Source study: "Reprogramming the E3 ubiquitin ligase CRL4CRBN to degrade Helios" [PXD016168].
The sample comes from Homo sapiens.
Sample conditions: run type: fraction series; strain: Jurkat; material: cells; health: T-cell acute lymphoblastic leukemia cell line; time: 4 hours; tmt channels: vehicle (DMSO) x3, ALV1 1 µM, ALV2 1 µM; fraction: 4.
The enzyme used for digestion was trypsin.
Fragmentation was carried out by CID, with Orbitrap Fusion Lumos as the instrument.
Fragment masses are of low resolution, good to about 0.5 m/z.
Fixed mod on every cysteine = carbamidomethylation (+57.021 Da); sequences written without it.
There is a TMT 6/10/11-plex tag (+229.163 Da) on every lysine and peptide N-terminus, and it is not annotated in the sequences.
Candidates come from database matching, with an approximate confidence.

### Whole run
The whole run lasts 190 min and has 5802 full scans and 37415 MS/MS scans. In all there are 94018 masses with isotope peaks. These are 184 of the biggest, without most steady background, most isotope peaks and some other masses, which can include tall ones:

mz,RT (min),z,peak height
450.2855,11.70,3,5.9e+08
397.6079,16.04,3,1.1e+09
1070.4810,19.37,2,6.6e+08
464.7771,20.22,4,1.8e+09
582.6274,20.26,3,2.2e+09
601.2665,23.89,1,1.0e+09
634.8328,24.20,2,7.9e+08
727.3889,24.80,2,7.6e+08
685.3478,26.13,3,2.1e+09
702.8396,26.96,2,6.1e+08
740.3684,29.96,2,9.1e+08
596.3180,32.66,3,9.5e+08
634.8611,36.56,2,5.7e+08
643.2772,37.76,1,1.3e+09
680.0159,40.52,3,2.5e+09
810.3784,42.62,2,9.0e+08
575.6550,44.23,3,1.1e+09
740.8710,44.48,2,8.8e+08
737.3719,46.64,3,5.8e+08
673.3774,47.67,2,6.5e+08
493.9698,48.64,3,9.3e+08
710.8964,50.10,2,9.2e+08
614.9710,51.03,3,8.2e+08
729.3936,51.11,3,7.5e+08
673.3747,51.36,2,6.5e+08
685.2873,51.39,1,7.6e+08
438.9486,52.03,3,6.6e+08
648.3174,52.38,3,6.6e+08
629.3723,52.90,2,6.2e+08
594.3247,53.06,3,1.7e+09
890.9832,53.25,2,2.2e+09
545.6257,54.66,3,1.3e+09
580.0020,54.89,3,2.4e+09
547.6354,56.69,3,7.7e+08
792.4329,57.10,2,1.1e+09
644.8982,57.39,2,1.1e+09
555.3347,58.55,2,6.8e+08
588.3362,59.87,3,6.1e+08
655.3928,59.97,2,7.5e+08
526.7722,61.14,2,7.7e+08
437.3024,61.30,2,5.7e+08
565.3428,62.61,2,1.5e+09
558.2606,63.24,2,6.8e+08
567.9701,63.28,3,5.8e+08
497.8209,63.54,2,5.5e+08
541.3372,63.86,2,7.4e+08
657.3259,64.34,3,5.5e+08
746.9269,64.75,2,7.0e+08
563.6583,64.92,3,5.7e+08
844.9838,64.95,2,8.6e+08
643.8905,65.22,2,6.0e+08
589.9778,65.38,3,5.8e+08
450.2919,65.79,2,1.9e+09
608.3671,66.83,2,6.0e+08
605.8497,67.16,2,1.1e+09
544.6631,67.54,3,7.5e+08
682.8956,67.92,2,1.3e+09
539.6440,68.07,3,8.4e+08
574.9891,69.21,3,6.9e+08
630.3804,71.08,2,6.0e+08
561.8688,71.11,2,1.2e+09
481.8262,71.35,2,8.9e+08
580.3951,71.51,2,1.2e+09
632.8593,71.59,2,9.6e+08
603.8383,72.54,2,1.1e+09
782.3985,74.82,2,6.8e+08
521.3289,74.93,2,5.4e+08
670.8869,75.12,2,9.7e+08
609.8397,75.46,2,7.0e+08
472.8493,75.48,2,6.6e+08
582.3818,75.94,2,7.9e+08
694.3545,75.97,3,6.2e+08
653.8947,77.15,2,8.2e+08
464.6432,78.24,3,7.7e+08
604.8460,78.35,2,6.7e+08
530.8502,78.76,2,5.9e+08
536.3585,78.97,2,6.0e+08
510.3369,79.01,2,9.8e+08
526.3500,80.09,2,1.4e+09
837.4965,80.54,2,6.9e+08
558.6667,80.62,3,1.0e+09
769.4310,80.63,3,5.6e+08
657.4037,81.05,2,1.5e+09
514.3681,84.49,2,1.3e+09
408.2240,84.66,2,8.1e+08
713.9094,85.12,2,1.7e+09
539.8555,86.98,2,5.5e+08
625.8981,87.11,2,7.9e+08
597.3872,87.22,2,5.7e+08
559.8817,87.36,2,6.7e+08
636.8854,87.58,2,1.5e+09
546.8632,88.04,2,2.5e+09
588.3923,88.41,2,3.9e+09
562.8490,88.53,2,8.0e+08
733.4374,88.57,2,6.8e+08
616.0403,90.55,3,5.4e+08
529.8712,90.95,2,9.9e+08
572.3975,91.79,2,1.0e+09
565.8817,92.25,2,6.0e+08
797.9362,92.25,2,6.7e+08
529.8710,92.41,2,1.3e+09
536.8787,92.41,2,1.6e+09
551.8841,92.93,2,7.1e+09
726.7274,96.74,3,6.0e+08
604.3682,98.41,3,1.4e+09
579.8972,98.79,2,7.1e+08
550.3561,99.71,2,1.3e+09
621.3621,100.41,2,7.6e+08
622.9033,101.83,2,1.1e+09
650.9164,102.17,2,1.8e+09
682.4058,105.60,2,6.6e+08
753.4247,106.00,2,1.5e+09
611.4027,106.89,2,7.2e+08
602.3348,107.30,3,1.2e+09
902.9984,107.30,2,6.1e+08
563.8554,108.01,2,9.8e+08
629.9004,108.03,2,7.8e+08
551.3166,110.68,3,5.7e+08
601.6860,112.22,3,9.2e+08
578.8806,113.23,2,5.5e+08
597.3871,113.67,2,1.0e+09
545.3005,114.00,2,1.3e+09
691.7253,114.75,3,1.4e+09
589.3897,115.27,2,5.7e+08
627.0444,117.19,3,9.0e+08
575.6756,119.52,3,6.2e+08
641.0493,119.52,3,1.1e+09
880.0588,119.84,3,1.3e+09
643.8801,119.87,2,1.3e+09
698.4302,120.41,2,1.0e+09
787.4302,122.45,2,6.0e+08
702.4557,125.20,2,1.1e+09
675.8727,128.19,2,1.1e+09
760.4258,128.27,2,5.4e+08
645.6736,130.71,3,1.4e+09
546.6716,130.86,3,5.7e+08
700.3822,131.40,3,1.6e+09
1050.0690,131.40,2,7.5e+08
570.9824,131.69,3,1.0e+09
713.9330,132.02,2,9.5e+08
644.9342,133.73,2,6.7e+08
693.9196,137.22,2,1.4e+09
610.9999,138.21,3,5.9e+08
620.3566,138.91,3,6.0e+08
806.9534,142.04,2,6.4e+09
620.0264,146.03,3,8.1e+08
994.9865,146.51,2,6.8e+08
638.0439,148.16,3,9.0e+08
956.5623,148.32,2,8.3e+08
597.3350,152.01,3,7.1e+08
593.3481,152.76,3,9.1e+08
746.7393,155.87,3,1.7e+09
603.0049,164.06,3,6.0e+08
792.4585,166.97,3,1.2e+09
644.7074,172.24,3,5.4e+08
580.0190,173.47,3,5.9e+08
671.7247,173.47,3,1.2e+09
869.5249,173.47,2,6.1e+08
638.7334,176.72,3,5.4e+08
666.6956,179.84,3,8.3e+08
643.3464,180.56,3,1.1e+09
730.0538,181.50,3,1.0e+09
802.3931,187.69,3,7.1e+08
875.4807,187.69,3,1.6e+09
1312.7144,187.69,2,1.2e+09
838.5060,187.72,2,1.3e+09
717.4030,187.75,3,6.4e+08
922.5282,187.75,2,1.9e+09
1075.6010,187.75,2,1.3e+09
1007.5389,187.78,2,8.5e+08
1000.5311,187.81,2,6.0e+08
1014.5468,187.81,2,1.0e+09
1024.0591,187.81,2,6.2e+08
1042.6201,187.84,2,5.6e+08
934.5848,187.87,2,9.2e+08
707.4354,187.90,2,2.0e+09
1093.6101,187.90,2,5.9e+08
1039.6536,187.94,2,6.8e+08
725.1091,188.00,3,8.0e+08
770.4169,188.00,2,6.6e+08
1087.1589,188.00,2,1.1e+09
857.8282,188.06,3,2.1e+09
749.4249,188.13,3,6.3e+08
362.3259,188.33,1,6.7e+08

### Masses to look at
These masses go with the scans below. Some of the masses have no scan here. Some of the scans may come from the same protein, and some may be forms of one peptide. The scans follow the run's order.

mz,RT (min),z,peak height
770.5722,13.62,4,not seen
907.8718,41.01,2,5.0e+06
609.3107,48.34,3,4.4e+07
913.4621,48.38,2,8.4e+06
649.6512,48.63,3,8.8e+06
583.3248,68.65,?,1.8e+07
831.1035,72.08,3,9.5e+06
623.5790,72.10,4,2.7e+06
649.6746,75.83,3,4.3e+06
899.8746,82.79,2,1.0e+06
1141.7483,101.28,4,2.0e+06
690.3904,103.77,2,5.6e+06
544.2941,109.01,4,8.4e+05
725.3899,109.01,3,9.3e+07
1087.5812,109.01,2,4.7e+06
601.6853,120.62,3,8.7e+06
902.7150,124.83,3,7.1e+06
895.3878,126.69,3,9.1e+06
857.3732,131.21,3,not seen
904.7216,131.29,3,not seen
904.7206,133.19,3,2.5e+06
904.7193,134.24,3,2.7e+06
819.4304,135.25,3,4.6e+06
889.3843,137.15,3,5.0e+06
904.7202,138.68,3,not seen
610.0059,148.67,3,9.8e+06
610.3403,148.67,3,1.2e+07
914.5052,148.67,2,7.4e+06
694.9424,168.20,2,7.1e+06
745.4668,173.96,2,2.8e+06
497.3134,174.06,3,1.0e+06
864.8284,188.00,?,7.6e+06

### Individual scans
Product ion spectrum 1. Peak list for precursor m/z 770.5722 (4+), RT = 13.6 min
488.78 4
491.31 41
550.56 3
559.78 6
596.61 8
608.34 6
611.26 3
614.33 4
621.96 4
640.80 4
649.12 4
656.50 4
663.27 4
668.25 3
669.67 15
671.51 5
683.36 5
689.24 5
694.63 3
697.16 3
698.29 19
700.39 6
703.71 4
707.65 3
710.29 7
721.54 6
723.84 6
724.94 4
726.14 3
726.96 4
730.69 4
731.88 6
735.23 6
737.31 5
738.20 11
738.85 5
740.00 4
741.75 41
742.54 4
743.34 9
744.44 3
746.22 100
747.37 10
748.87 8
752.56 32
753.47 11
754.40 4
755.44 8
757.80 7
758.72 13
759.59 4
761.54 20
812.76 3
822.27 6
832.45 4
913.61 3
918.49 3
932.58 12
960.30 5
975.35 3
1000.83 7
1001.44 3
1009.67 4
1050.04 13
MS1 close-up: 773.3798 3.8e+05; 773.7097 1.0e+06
Peptide call: DRDYSDHPSGGS[+79.9663]YRDSYESYGNSR [weak, 55%]; else DRDYSDHPS[+79.9663]GGSYRDSYESYGNSR [very weak, 20%]; else DRDYSDHPSGGSYRDS[+79.9663]YESYGNSR [very weak, 15%]
Peak annotations (top candidate):
mz,ion
683.36,y6+
975.35,y8+
1050.04,y18++
491.31,b6++
743.34,b12-H3PO4++
932.58,y17-H3PO4++ or y16++
746.22,p-H3PO4++++

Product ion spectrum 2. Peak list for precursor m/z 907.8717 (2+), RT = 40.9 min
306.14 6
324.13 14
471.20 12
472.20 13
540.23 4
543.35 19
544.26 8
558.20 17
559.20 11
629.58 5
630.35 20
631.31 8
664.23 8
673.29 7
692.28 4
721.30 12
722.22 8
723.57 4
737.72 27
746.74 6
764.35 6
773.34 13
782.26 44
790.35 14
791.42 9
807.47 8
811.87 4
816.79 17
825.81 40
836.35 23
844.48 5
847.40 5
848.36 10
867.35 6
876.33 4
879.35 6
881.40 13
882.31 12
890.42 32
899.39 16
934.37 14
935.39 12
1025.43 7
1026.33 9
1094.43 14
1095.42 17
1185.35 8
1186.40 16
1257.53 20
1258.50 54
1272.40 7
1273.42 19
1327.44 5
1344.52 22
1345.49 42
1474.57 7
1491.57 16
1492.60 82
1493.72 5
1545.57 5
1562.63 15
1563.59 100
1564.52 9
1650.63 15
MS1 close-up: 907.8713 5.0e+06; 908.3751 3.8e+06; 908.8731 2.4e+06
Peptide call: NQASCGSCYSFASM[+15.9949] [very strong, 99%]
Peak annotations:
mz,ion
324.13,y3+
471.20,y4+
558.20,y5+
721.30,y6+
881.40,y7+
1025.43,y9+
1185.35,y10+
1272.40,y11+
472.20,b2+
543.35,b3+
630.35,b4+
790.35,b5+
847.40,b6+
934.37,b7+
1094.43,b8+
1257.53,b9+
1344.52,b10+
1491.57,b11+
1562.63,b12+
306.14,y3-H2O+
540.23,y5-H2O+
773.34,b5-NH3+
1327.44,b10-NH3+
1474.57,b11-NH3+
1545.57,b12-NH3+
544.26,b3+ isotope
631.31,b4+ isotope
791.42,b5+ isotope

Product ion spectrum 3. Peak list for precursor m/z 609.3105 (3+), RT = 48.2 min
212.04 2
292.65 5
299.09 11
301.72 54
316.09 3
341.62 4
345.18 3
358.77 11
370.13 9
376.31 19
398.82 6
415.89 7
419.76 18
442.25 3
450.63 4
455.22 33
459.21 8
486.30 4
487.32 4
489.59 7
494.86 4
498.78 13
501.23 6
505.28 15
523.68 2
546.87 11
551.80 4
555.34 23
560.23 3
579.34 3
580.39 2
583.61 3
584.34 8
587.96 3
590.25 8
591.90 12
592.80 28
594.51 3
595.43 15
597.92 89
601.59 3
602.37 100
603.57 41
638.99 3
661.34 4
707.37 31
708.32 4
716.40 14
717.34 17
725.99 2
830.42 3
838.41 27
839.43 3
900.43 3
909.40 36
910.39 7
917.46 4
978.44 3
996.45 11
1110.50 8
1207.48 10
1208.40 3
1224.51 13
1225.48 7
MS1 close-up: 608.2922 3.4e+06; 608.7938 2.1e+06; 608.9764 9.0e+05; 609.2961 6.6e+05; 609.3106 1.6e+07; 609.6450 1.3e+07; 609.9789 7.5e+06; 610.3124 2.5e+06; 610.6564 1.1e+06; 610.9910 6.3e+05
Peptide call: DFSQMASNNPEK [very strong, 99%]
Peak annotations:
mz,ion
376.31,y1+
505.28,y2+
602.37,y3+
301.72,y3++
716.40,y4+
358.77,y4++
830.42,y5+
415.89,y5++
917.46,y6+
459.21,y6++
494.86,y7++
560.23,y8++
345.18,b1+
579.34,b3+
707.37,b4+
838.41,b5+
419.76,b5++
909.40,b6+
455.22,b6++
996.45,b7+
498.78,b7++
1110.50,b8+
1224.51,b9+
661.34,b10++
725.99,b11++
487.32,y2-H2O+
584.34,y3-H2O+
900.43,y6-NH3+
978.44,b7-H2O+
546.87,b8-H2O++
1207.48,b9-NH3+
708.32,b4+ isotope
839.43,b5+ isotope
910.39,b6+ isotope
1208.40,b9-NH3+ isotope
1225.48,b9+ isotope

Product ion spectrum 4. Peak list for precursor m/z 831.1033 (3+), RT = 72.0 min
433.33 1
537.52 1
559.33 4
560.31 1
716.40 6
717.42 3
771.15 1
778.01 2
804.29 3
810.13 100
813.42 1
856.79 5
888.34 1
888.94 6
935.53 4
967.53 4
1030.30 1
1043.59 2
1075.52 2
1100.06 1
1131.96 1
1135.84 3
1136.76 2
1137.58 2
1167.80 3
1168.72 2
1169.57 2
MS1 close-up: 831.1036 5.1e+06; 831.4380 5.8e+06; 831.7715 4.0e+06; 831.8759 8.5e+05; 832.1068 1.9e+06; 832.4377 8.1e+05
Peptide call: ITDNM[+15.9949]FCAGYKPGEGK [strong, 90%]
Peak annotations:
mz,ion
716.40,y5+
1075.52,y15++
559.33,b3+
967.53,b6+
560.31,b3+ isotope
717.42,y5+ isotope

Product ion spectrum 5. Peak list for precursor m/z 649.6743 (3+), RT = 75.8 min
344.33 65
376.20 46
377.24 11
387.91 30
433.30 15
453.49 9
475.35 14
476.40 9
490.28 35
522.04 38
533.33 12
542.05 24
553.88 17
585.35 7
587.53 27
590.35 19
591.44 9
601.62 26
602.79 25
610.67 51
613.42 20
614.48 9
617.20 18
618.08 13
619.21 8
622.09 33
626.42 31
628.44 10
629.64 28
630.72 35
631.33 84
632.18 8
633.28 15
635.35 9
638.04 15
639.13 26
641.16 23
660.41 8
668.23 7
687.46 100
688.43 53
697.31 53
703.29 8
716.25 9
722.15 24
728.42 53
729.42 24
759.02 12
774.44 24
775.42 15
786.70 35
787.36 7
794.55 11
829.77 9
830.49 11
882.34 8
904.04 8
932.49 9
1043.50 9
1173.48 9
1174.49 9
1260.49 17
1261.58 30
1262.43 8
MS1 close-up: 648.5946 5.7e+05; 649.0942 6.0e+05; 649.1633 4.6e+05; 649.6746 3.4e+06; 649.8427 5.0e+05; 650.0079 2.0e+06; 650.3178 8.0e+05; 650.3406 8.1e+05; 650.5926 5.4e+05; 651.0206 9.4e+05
Peptide call: VQGVDPGCMSPDVK [very strong, 99%]
Peak annotations:
mz,ion
376.20,y1+
475.35,y2+
590.35,y3+
687.46,y4+
344.33,y4++
774.44,y5+
387.91,y5++
453.49,y6++
533.33,y7++
610.67,y9++
668.23,y10++
613.42,b4+
728.42,b5+
882.34,b7+
522.04,b8++
1173.48,b9+
587.53,b9++
1260.49,b10+
630.72,b10++
786.70,b13++
622.09,b10-H2O++
585.35,a4+
377.24,y1+ isotope
591.44,y3+ isotope
614.48,b4+ isotope
688.43,y4+ isotope
729.42,b5+ isotope
775.42,y5+ isotope

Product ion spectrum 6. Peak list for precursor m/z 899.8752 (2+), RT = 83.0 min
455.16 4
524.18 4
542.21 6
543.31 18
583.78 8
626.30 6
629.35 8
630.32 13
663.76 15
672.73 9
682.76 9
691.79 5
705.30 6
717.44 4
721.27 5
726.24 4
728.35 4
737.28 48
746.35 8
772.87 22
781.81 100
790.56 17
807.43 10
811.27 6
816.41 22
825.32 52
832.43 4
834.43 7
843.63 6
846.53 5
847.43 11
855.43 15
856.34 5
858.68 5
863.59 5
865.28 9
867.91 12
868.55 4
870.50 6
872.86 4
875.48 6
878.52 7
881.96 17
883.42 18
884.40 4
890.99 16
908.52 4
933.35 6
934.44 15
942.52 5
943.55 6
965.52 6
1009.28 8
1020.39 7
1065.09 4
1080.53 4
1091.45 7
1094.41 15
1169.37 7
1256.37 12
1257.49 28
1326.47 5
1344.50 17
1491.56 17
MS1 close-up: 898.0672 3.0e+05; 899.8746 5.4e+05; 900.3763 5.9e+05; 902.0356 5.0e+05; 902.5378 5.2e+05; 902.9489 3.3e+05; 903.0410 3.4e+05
Against scan 2, the neutral mass is about 15.99 Da lighter. Shared peaks include scan 2's b3+, b4+, b6+, b7+, b8+, b9+, b10+ and b11+. Shifted by that mass: scan 2's y5+ to 542.21, y6+ to 705.30, y7+ to 865.28, y9+ to 1009.28, y10+ to 1169.37.
Peptide call: NQASCGSCYSFASM [very strong, 99%]
Peak annotations:
mz,ion
542.21,y5+
705.30,y6+
865.28,y7+
1009.28,y9+
1169.37,y10+
1256.37,y11+
543.31,b3+
630.32,b4+
847.43,b6+
934.44,b7+
1094.41,b8+
1257.49,b9+
1344.50,b10+
1491.56,b11+
524.18,y5-H2O+
1326.47,b10-H2O+
890.99,p-H2O++

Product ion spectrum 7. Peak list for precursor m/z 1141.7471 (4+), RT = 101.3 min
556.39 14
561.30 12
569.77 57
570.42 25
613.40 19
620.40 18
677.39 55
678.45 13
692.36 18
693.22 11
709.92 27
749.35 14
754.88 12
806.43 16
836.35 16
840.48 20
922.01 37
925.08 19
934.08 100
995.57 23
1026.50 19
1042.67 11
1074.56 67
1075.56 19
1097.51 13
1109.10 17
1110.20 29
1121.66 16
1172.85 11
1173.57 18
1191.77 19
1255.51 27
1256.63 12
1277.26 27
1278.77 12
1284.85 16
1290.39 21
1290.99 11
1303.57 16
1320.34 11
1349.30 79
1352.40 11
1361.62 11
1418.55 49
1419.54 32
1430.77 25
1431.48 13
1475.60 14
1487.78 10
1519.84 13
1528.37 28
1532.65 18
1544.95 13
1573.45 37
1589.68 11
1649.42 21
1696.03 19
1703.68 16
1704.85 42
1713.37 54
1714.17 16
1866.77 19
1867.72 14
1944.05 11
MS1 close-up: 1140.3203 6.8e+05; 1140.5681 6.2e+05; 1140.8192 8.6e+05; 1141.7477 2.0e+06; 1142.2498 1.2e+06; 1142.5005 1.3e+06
Peptide call: unknown

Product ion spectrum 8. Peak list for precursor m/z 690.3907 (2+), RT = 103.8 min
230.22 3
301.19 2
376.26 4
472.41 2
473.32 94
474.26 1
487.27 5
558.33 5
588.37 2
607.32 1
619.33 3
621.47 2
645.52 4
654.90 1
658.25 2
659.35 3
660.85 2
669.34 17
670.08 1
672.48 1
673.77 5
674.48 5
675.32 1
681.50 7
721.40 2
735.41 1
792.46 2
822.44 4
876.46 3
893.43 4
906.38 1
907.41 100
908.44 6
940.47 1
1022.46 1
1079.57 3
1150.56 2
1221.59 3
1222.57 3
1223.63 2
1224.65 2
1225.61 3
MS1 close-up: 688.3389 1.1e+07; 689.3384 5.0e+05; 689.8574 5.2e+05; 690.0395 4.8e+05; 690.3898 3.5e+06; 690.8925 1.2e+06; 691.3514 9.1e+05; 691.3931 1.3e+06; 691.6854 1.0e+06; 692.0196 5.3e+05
Peptide call: AWASFDPK [very strong, 99%]
Peak annotations:
mz,ion
376.26,y1+
473.32,y2+
588.37,y3+
822.44,y5+
893.43,y6+
1079.57,y7+
301.19,b1+
487.27,b2+
558.33,b3+
645.52,b4+
792.46,b5+
907.41,b6+
876.46,y6-NH3+
681.50,p-H2O++
474.26,y2+ isotope
908.44,b6+ isotope

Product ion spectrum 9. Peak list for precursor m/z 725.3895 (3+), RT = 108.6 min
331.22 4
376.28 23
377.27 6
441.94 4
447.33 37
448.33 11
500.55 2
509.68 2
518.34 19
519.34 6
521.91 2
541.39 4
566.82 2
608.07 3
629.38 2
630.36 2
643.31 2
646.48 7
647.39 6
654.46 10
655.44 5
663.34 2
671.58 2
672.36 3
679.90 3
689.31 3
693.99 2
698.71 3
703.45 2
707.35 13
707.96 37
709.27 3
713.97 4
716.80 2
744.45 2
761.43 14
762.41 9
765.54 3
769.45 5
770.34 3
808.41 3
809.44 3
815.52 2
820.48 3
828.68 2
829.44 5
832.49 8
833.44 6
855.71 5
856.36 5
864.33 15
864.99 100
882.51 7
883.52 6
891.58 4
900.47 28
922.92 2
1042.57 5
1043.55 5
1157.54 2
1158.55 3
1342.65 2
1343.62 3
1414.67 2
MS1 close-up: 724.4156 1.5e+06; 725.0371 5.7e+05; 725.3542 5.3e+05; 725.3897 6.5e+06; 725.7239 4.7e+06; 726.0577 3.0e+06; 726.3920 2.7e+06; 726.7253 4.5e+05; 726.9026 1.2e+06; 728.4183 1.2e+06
Peptide call: TPLIDLCDGQADQAAK [very strong, 99%]
Peak annotations:
mz,ion
376.28,y1+
447.33,y2+
518.34,y3+
646.48,y4+
761.43,y5+
832.49,y6+
331.22,b1+
541.39,b3+
654.46,b4+
769.45,b5+
882.51,b6+
1042.57,b7+
1157.54,b8+
608.07,b9++
1342.65,b10+
707.35,b11++
864.33,b14++
808.41,y13-H2O++
377.27,y1+ isotope
448.33,y2+ isotope
519.34,y3+ isotope
655.44,b4+ isotope
762.41,y5+ isotope
770.34,b5+ isotope

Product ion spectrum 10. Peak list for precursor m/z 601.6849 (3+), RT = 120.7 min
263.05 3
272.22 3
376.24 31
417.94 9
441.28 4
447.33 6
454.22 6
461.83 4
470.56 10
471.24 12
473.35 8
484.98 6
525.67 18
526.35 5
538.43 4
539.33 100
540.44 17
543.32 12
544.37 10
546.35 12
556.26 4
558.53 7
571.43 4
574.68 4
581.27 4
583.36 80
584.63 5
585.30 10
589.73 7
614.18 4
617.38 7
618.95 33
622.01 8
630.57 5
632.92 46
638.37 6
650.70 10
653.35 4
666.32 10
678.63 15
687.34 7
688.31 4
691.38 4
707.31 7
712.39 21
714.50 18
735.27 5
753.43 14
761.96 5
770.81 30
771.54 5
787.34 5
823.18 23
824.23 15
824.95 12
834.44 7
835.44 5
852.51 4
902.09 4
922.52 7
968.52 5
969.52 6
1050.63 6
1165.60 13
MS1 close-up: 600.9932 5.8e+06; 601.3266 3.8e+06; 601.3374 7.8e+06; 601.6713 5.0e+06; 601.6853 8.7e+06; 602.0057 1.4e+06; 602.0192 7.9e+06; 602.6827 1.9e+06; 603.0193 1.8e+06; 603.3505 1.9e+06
Peptide call: no reliable match

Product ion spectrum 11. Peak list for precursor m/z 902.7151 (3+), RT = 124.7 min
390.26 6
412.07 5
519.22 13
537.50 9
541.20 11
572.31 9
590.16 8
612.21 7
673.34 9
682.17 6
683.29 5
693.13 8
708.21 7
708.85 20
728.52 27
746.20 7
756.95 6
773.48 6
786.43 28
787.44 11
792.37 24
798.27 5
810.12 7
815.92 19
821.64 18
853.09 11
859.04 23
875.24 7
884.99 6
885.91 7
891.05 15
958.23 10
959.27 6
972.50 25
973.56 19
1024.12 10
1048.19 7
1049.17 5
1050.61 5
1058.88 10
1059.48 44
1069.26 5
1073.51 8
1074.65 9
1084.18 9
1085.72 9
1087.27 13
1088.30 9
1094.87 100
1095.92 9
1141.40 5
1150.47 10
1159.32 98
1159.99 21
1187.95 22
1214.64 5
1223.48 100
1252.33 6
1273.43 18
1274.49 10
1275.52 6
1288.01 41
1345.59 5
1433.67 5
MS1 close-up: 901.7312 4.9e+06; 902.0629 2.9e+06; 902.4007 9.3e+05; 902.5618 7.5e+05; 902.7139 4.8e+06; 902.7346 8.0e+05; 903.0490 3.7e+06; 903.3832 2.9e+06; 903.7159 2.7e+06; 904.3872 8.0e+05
Peptide call: DNLTLWTSDSAGEECDAAEGAEN with a sodium ion in place of a proton (+21.982 Da); the site is not settled [weak, 40%]; else something else [weak, 60%]
Peak annotations:
mz,ion
390.26,y4+
519.22,y5+
590.16,y6+
798.27,y8+
958.23,y9+
1087.27,y10+
1273.43,y12+
572.31,b3+
673.34,b4+
786.43,b5+
972.50,b6+
1073.51,b7+
537.50,b7++
1433.67,b11+
1058.88,b17++
1094.87,b18++
1159.32,b19++
1187.95,b20++
1223.48,b21++
1288.01,b22++
1069.26,y10-H2O+
1345.59,b10-NH3+
1085.72,b18-H2O++
787.44,b5+ isotope
959.27,y9+ isotope
973.56,b6+ isotope
1088.30,y10+ isotope
1274.49,y12+ isotope

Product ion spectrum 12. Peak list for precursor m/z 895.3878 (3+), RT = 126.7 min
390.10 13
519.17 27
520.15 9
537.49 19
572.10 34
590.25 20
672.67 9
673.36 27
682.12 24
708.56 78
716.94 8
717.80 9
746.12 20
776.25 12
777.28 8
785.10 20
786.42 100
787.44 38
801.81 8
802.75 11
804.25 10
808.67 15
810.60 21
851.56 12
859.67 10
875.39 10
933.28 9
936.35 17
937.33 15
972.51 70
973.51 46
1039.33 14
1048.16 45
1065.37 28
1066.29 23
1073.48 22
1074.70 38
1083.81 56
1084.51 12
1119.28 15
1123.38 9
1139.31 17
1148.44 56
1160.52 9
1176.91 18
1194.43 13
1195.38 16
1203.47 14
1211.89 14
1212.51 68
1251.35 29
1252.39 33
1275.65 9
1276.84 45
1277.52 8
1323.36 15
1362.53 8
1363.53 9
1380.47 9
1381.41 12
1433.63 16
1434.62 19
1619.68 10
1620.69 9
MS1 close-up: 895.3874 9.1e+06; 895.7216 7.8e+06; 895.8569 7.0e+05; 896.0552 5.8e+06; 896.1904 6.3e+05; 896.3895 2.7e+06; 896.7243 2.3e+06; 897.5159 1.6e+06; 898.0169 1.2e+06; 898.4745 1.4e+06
Peptide call: DNLTLWTSDSAGEECDAAEGAEN [very strong, 99%]
Peak annotations:
mz,ion
390.10,y4+
519.17,y5+
590.25,y6+
776.25,y8+
936.35,y9+
1065.37,y10+
1194.43,y11+
1251.35,y12+
673.36,b4+
786.42,b5+
972.51,b6+
1073.48,b7+
1160.52,b8+
1275.65,b9+
1362.53,b10+
1433.63,b11+
717.80,b11++
746.12,b12++
1619.68,b13+
810.60,b13++
875.39,b14++
1048.16,b17++
1083.81,b18++
1148.44,b19++
1212.51,b21++
1276.84,b22++
708.56,b11-H2O++
1074.70,b18-H2O++
520.15,y5+ isotope
787.44,b5+ isotope
973.51,b6+ isotope
1066.29,y10+ isotope
1620.69,b13+ isotope

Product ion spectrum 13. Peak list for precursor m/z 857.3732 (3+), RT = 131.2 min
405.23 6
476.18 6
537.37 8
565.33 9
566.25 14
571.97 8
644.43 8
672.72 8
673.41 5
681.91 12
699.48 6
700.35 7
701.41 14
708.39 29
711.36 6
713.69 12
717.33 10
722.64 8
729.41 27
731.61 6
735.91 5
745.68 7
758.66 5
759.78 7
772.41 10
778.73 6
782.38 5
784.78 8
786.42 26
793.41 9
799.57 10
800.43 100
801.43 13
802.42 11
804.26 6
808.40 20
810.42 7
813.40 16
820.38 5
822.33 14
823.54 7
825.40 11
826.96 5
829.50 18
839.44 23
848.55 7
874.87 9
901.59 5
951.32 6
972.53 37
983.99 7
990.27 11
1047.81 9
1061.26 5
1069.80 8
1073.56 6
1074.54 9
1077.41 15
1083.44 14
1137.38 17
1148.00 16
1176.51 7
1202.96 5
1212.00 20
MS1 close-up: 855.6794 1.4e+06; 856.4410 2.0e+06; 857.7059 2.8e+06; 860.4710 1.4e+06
Compared with scan 12, the neutral mass is about 114.04 Da lighter. Recurring here: that scan's b4+, b5+, b6+, b7+, b11++, b13++, b18++ and b19++. Shifted by that mass: scan 12's y5+ to 405.23 (y4+ here), y6+ to 476.18 (y5+ here), y9+ to 822.33 (y8+ here), y10+ to 951.32 (y9+ here), y12+ to 1137.38 (y11+ here).
Peptide call: DNLTLWTSDSAGEECDAAEGAE [strong, 90%]
Peak annotations:
mz,ion
405.23,y4+
476.18,y5+
822.33,y8+
951.32,y9+
1137.38,y11+
673.41,b4+
786.42,b5+
972.53,b6+
1073.56,b7+
717.33,b11++
810.42,b13++
874.87,b14++
1083.44,b18++
1148.00,b19++
1176.51,b20++
1212.00,b21++
804.26,y8-H2O+
708.39,b11-H2O++
1074.54,b18-H2O++

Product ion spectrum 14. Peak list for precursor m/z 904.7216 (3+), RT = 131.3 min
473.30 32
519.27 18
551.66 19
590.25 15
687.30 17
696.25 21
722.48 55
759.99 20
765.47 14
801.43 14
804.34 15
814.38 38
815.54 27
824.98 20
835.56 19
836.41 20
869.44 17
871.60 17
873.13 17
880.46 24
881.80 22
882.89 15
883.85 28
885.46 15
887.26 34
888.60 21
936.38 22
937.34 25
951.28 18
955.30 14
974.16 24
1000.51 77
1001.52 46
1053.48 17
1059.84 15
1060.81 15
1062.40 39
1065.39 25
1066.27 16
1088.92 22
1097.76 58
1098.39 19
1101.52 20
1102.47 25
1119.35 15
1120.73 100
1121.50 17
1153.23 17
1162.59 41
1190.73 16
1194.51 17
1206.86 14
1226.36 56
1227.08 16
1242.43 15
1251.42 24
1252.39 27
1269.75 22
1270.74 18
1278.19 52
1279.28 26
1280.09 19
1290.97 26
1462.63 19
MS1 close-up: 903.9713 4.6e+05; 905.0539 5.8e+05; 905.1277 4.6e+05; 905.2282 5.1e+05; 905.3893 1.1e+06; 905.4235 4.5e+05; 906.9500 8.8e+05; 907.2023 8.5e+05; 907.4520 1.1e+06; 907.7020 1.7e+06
Peptide call: DNLT[+27.9949]LWTSDSAGEECDAAEGAEN [very weak, 35%]; else something else [moderate, 65%]
Peak annotations:
mz,ion
519.27,y5+
590.25,y6+
936.38,y9+
1065.39,y10+
1194.51,y11+
1251.42,y12+
814.38,b5+
1000.51,b6+
1101.52,b7+
759.99,b12++
1062.40,b17++
1097.76,b18++
1190.73,b20++
1226.36,b21++
722.48,b11-H2O++
1001.52,b6+ isotope
1066.27,y10+ isotope

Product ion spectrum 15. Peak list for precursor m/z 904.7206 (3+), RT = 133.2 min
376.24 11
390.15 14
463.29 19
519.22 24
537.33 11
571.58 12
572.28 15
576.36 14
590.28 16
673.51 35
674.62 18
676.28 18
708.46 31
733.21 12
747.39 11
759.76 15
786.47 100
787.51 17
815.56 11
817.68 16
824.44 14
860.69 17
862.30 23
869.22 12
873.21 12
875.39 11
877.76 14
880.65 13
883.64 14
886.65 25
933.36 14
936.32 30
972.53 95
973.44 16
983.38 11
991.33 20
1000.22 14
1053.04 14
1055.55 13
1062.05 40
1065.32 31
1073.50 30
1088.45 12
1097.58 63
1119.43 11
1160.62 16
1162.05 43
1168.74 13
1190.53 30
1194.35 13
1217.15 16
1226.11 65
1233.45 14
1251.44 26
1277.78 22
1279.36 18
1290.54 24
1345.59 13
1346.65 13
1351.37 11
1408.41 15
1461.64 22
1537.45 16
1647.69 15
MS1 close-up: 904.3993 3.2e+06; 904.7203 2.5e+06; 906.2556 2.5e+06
Compared with scan 12, this peptide measures about 28.00 Da heavier. Recurring here: that scan's b8+, y4+, y5+, y6+, y9+, y10+, y11+ and y12+. Moved by the same mass, divided by the ion's charge: that scan's b11+ to 1461.64, b12++ to 759.76, b13+ to 1647.69, b13++ to 824.44, b17++ to 1062.05.
Peptide call: DNLTLWTSDS[+27.9949]AGEECDAAEGAEN [moderate, 65%]; else DNLTLWTS[+27.9949]DSAGEECDAAEGAEN [very weak, 20%]; else something else [very weak, 15%]
Peak annotations (top candidate):
mz,ion
390.15,y4+
519.22,y5+
590.28,y6+
936.32,y9+
1065.32,y10+
1194.35,y11+
1251.44,y12+
572.28,b3+
673.51,b4+
786.47,b5+
972.53,b6+
1073.50,b7+
1160.62,b8+
1461.64,b11+
759.76,b12++
1647.69,b13+
824.44,b13++
1062.05,b17++
1097.58,b18++
1162.05,b19++
1190.53,b20++
1226.11,b21++
1290.54,b22++
1233.45,y12-H2O+
1055.55,b7-H2O+
815.56,b13-H2O++
1053.04,b17-H2O++
1088.45,b18-H2O++
1217.15,b21-H2O++
674.62,b4+ isotope
787.51,b5+ isotope
973.44,b6+ isotope

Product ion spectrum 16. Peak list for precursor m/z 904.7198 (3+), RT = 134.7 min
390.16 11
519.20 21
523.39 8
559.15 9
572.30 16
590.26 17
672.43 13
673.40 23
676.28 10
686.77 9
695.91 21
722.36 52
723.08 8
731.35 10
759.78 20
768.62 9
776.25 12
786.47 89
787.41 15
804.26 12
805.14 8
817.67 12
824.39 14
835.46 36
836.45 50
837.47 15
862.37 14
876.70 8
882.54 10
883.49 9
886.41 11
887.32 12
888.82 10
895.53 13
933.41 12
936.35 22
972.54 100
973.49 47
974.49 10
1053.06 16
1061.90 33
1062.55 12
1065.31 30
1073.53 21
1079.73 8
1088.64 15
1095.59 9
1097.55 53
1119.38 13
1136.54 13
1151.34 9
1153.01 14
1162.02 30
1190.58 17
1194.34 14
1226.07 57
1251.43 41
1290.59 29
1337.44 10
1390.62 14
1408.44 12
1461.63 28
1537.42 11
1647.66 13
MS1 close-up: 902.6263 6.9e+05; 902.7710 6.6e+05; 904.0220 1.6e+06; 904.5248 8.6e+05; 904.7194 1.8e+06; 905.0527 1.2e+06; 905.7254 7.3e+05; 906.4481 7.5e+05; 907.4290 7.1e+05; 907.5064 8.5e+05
Peptide call: DNLTLWTS[+27.9949]DSAGEECDAAEGAEN [weak, 40%]; else DNLTLWTSDS[+27.9949]AGEECDAAEGAEN [weak, 40%]; else something else [very weak, 20%]
Peak annotations (top candidate):
mz,ion
390.16,y4+
519.20,y5+
590.26,y6+
776.25,y8+
936.35,y9+
1065.31,y10+
1194.34,y11+
1251.43,y12+
572.30,b3+
673.40,b4+
786.47,b5+
972.54,b6+
1073.53,b7+
1390.62,b10+
1461.63,b11+
731.35,b11++
759.78,b12++
1647.66,b13+
824.39,b13++
888.82,b14++
1061.90,b17++
1097.55,b18++
1162.02,b19++
1190.58,b20++
1226.07,b21++
1290.59,b22++
722.36,b11-H2O++
723.08,b11-NH3++
1053.06,b17-H2O++
1088.64,b18-H2O++
1153.01,b19-H2O++
787.41,b5+ isotope
973.49,b6+ isotope

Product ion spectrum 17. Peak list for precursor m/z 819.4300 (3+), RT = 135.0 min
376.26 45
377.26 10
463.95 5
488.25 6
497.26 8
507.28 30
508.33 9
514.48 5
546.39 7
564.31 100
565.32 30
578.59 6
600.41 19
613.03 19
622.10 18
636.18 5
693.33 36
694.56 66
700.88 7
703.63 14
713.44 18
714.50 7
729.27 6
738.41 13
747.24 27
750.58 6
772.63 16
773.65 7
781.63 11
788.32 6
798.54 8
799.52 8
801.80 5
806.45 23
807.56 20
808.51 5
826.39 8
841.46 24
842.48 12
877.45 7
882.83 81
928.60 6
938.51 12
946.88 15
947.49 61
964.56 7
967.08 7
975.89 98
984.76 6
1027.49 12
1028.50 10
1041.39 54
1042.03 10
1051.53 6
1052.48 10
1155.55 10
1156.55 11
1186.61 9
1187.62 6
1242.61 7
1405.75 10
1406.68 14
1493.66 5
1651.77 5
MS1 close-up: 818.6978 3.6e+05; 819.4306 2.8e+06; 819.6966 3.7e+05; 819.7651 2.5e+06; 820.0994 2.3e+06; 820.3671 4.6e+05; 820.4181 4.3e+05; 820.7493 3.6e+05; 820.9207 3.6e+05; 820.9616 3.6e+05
Peptide call: EQILQGEQSYSSALEGMK [very strong, 99%]
Peak annotations:
mz,ion
376.26,y1+
507.28,y2+
564.31,y3+
693.33,y4+
806.45,y5+
877.45,y6+
964.56,y7+
1051.53,y8+
600.41,b3+
713.44,b4+
841.46,b5+
1027.49,b7+
1155.55,b8+
1242.61,b9+
622.10,b9++
1405.75,b10+
703.63,b10++
747.24,b11++
826.39,b13++
882.83,b14++
946.88,b15++
975.89,b16++
1041.39,b17++
546.39,y3-H2O+
799.52,y13-H2O++
613.03,b9-H2O++
694.56,b10-H2O++
781.63,b12-H2O++
377.26,y1+ isotope
508.33,y2+ isotope
565.32,y3+ isotope
714.50,b4+ isotope
842.48,b5+ isotope

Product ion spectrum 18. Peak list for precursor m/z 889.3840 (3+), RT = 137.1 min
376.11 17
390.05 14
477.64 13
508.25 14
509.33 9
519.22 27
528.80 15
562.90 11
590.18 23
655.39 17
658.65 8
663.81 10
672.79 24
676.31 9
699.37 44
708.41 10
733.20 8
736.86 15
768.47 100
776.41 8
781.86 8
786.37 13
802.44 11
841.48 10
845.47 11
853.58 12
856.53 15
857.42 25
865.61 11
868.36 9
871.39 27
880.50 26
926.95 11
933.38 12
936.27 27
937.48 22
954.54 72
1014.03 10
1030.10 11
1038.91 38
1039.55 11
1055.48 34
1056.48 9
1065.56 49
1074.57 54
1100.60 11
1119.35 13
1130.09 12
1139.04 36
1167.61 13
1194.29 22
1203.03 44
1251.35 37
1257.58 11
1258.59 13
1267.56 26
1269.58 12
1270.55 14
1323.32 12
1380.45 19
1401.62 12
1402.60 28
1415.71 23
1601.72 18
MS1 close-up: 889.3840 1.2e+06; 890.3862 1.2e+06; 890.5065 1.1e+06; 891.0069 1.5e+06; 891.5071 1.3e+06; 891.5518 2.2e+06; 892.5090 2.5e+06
Relative to scan 12, this peptide measures about 18.01 Da lighter. Shared peaks include that scan's y4+, y5+, y6+, y8+, y9+, y11+ and y12+. Shifted by that mass: that scan's b4+ to 655.39, b5+ to 768.47, b6+ to 954.54, b7+ to 1055.48, b9+ to 1257.58.
Peptide call: D[-18.0106]NLTLWTSDSAGEECDAAEGAEN [weak, 55%]; else DNLT[-18.0106]LWTSDSAGEECDAAEGAEN [very weak, 30%]; else something else [very weak, 15%]
Peak annotations (top candidate):
mz,ion
390.05,y4+
519.22,y5+
590.18,y6+
776.41,y8+
936.27,y9+
1194.29,y11+
1251.35,y12+
655.39,b4+
768.47,b5+
954.54,b6+
1055.48,b7+
1257.58,b9+
1415.71,b11+
708.41,b11++
736.86,b12++
1601.72,b13+
1038.91,b17++
1074.57,b18++
1139.04,b19++
1167.61,b20++
1203.03,b21++
1267.56,b22++
699.37,b11-H2O++
1030.10,b17-H2O++
1130.09,b19-H2O++
1258.59,b22-H2O++
1065.56,y10+ or b18-H2O++
1056.48,b7+ isotope

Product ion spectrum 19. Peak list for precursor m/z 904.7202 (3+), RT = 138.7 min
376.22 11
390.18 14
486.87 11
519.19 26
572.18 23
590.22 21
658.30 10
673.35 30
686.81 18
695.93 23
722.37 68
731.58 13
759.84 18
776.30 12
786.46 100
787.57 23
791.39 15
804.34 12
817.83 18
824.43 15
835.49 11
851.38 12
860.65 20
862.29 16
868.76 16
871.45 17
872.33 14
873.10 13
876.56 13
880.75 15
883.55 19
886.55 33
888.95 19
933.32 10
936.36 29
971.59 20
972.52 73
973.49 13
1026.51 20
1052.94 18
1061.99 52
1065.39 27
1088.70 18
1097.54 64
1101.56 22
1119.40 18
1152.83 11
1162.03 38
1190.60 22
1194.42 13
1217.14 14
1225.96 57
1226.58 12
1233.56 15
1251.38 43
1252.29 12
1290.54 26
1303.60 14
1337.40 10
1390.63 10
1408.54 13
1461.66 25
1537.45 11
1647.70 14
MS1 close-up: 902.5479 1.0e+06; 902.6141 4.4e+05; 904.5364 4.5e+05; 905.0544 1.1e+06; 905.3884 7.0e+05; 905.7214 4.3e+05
Against scan 12, the neutral mass is about 28.00 Da heavier. Recurring here: that scan's y4+, y5+, y6+, y8+, y9+, y10+, y11+ and y12+. Moved by the same mass, divided by the ion's charge: that scan's b7+ to 1101.56, b9+ to 1303.60, b10+ to 1390.63, b11+ to 1461.66, b11++ to 731.58.
Peptide call: DNLTLWT[+27.9949]SDSAGEECDAAEGAEN [weak, 60%]; else DNLTLWTS[+27.9949]DSAGEECDAAEGAEN [very weak, 25%]; else DNLTLWTSDS[+27.9949]AGEECDAAEGAEN [very weak, 5%]
Peak annotations (top candidate):
mz,ion
390.18,y4+
519.19,y5+
590.22,y6+
776.30,y8+
936.36,y9+
1065.39,y10+
1194.42,y11+
1251.38,y12+
673.35,b4+
786.46,b5+
972.52,b6+
1101.56,b7+
1303.60,b9+
1390.63,b10+
1461.66,b11+
731.58,b11++
759.84,b12++
1647.70,b13+
824.43,b13++
888.95,b14++
1026.51,b16++
1061.99,b17++
1097.54,b18++
1162.03,b19++
1190.60,b20++
1225.96,b21++
1290.54,b22++
722.37,b11-H2O++
1052.94,b17-H2O++
1088.70,b18-H2O++
1217.14,b21-H2O++
572.18,y6-H2O+ or b3+
787.57,b5+ isotope
973.49,b6+ isotope
1252.29,y12+ isotope

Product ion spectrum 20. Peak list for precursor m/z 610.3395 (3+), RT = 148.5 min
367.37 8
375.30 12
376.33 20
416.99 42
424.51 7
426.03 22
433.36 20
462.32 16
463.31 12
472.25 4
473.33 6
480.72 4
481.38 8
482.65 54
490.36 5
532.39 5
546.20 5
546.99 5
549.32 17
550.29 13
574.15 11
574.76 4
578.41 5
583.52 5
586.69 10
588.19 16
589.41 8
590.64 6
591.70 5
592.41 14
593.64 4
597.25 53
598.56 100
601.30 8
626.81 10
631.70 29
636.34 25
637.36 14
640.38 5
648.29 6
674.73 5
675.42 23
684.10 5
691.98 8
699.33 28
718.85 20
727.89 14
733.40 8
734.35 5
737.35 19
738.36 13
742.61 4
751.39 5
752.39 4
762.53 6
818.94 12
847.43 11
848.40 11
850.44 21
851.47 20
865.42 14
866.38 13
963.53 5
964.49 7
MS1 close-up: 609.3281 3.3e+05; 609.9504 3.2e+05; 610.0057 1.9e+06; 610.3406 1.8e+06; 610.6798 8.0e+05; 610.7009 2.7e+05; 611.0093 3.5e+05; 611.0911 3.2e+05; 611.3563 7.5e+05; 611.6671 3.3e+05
Peptide call: SSFISVLQTSSSSLR at M+1 [very strong, 99%]
Peak annotations:
mz,ion
375.30,y3+
462.32,y4+
549.32,y5+
636.34,y6+
737.35,y7+
865.42,y8+
433.36,y8++
751.39,b5+
850.44,b6+
963.53,b7+
482.65,b7++
597.25,b9++
640.38,b10++
727.89,b12++
847.43,y8-H2O+
733.40,b5-H2O+
376.33,a2+ or b5++
734.35,b5-H2O+ isotope

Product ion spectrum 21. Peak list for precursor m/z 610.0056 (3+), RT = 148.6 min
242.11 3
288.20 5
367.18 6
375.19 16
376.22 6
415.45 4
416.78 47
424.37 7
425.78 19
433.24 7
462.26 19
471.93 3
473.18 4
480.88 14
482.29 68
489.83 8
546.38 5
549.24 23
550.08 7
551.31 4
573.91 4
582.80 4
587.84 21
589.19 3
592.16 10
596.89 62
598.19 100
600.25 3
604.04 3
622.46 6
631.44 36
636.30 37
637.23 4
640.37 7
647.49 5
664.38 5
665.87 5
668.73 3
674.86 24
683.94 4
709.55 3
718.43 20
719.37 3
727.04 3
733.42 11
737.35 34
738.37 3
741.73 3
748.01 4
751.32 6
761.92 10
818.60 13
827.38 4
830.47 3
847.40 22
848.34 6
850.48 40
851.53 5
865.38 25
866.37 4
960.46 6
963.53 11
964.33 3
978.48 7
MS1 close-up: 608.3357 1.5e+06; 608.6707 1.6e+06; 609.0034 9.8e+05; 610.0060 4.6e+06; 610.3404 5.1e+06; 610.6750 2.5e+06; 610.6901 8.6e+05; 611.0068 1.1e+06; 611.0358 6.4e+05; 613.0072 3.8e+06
Peptide call: SSFISVLQTSSSSLR [very strong, 99%]
Peak annotations:
mz,ion
288.20,y2+
375.19,y3+
462.26,y4+
549.24,y5+
636.30,y6+
737.35,y7+
865.38,y8+
433.24,y8++
978.48,y9+
489.83,y9++
582.80,y11++
664.38,b4+
751.32,b5+
850.48,b6+
425.78,b6++
963.53,b7+
482.29,b7++
546.38,b8++
596.89,b9++
640.37,b10++
683.94,b11++
827.38,b14++
847.40,y8-H2O+
960.46,y9-H2O+
480.88,y9-H2O++
733.42,b5-H2O+
587.84,b9-H2O++
631.44,b10-H2O++
674.86,b11-H2O++
718.43,b12-H2O++
761.92,b13-H2O++
818.60,b14-H2O++
550.08,y5+ isotope
637.23,y6+ isotope
738.37,y7+ isotope
851.53,b6+ isotope
866.37,y8+ isotope
964.33,b7+ isotope

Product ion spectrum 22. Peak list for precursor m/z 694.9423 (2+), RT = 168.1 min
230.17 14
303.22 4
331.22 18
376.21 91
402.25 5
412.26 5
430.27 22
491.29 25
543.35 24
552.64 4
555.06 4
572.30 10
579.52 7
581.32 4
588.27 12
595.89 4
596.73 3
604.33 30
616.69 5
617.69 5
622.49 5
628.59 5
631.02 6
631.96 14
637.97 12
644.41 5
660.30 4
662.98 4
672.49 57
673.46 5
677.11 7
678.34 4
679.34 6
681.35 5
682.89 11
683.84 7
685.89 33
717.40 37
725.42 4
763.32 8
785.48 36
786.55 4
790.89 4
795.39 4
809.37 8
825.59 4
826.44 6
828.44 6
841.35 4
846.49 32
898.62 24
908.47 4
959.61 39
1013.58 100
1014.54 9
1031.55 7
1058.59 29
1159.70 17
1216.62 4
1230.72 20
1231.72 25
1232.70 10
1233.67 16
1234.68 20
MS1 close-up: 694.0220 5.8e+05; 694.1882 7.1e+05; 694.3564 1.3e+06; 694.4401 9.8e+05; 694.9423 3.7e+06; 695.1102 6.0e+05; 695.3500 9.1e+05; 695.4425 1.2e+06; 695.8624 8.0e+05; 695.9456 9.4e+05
Peptide call: TVLELLDK [very strong, 99%]
Peak annotations:
mz,ion
376.21,y1+
491.29,y2+
604.33,y3+
717.40,y4+
846.49,y5+
959.61,y6+
1058.59,y7+
331.22,b1+
430.27,b2+
543.35,b3+
672.49,b4+
785.48,b5+
898.62,b6+
1013.58,b7+
828.44,y5-H2O+
412.26,b2-H2O+
303.22,a1+
402.25,a2+
644.41,a4+
685.89,p-H2O++
673.46,b4+ isotope
786.55,b5+ isotope
1014.54,b7+ isotope

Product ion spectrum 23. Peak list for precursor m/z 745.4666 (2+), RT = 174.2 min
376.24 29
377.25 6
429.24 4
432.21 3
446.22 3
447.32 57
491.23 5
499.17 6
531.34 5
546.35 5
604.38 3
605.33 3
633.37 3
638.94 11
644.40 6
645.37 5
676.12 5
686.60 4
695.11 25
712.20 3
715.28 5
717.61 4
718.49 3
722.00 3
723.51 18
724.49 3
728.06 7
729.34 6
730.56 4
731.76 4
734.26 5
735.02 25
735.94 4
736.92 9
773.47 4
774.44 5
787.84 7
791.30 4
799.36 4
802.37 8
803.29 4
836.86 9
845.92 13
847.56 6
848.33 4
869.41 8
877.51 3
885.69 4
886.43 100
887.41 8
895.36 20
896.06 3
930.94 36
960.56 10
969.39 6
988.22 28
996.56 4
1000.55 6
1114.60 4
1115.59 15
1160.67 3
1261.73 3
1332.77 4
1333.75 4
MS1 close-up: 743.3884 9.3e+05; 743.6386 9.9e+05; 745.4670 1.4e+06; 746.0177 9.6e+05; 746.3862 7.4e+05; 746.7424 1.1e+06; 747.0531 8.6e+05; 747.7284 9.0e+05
Against scan 22, this peptide measures about 101.05 Da heavier. Shared peaks include scan 22's y1+, y2+ and y3+. Moved by the same mass: scan 22's b1+ to 432.21 (b2+ here), b2+ to 531.34 (b3+ here), b3+ to 644.40 (b4+ here), b4+ to 773.47 (b5+ here), b5+ to 886.43 (b6+ here).
Peptide call: TTVLELLDK [very strong, 99%]
Peak annotations:
mz,ion
376.24,y1+
491.23,y2+
604.38,y3+
432.21,b2+
531.34,b3+
644.40,b4+
773.47,b5+
886.43,b6+
1114.60,b8+
377.25,y1+ isotope
887.41,b6+ isotope

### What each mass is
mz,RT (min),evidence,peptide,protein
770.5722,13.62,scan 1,DRDYSDHPSGGS[+79.9663]YRDSYESYGNSR (site uncertain),RBMX (or a close relative)
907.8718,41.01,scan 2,NQASCGSCYSFASM[+15.9949],CTSC
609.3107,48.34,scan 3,DFSQMASNNPEK,ACAP2
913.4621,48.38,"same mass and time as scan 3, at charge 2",DFSQMASNNPEK,ACAP2
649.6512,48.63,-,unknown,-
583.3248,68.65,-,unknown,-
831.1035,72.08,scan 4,ITDNM[+15.9949]FCAGYKPGEGK,"F2 of Bos taurus, a contaminant"
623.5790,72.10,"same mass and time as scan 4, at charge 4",ITDNM[+15.9949]FCAGYKPGEGK,"F2 of Bos taurus, a contaminant"
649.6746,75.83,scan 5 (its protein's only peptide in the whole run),VQGVDPGCMSPDVK,LIMK1 (rests on one peptide)
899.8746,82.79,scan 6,NQASCGSCYSFASM,CTSC
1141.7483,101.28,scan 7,unknown,-
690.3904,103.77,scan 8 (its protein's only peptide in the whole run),AWASFDPK,CTC1 (rests on one peptide)
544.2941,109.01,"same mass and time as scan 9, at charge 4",TPLIDLCDGQADQAAK,FAM120A
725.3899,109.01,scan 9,TPLIDLCDGQADQAAK,FAM120A
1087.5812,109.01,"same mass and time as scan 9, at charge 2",TPLIDLCDGQADQAAK,FAM120A
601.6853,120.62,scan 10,unknown,-
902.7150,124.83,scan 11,DNLTLWTSDSAGEECDAAEGAEN with a sodium ion in place of a proton (+21.982 Da); the site is not settled (only a guess),"YWHAQ, if the peptide is right"
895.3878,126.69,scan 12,DNLTLWTSDSAGEECDAAEGAEN,YWHAQ
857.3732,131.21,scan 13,DNLTLWTSDSAGEECDAAEGAE,YWHAQ
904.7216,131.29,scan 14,DNLT[+27.9949]LWTSDSAGEECDAAEGAEN (only a guess),"YWHAQ, if the peptide is right"
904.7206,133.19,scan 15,DNLTLWTSDS[+27.9949]AGEECDAAEGAEN (site uncertain),YWHAQ
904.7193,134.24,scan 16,DNLTLWTS[+27.9949]DSAGEECDAAEGAEN (site uncertain),YWHAQ
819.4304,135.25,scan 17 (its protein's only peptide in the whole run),EQILQGEQSYSSALEGMK,CEP63 (rests on one peptide)
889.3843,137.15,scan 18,D[-18.0106]NLTLWTSDSAGEECDAAEGAEN (site uncertain),YWHAQ
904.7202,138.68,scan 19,DNLTLWT[+27.9949]SDSAGEECDAAEGAEN (site uncertain),YWHAQ
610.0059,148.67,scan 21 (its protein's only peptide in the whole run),SSFISVLQTSSSSLR,CD82 (rests on one peptide)
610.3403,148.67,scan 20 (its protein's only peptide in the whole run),SSFISVLQTSSSSLR at M+1,CD82 (rests on one peptide)
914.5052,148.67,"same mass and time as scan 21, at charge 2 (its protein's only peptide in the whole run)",SSFISVLQTSSSSLR,CD82 (rests on one peptide)
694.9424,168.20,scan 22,TVLELLDK,YWHAQ
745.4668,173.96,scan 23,TTVLELLDK,YWHAQ
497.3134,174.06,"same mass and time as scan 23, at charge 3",TTVLELLDK,YWHAQ
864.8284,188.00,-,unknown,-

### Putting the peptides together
- Scans 12, 13, 15, 16, 18, 19, 22 and 23: 4 peptides of 14-3-3 protein theta (YWHAQ, P27348). These scans cover residues 95-103 and 223-245 of its 245 residues. Scans 11 and 14 may belong here too.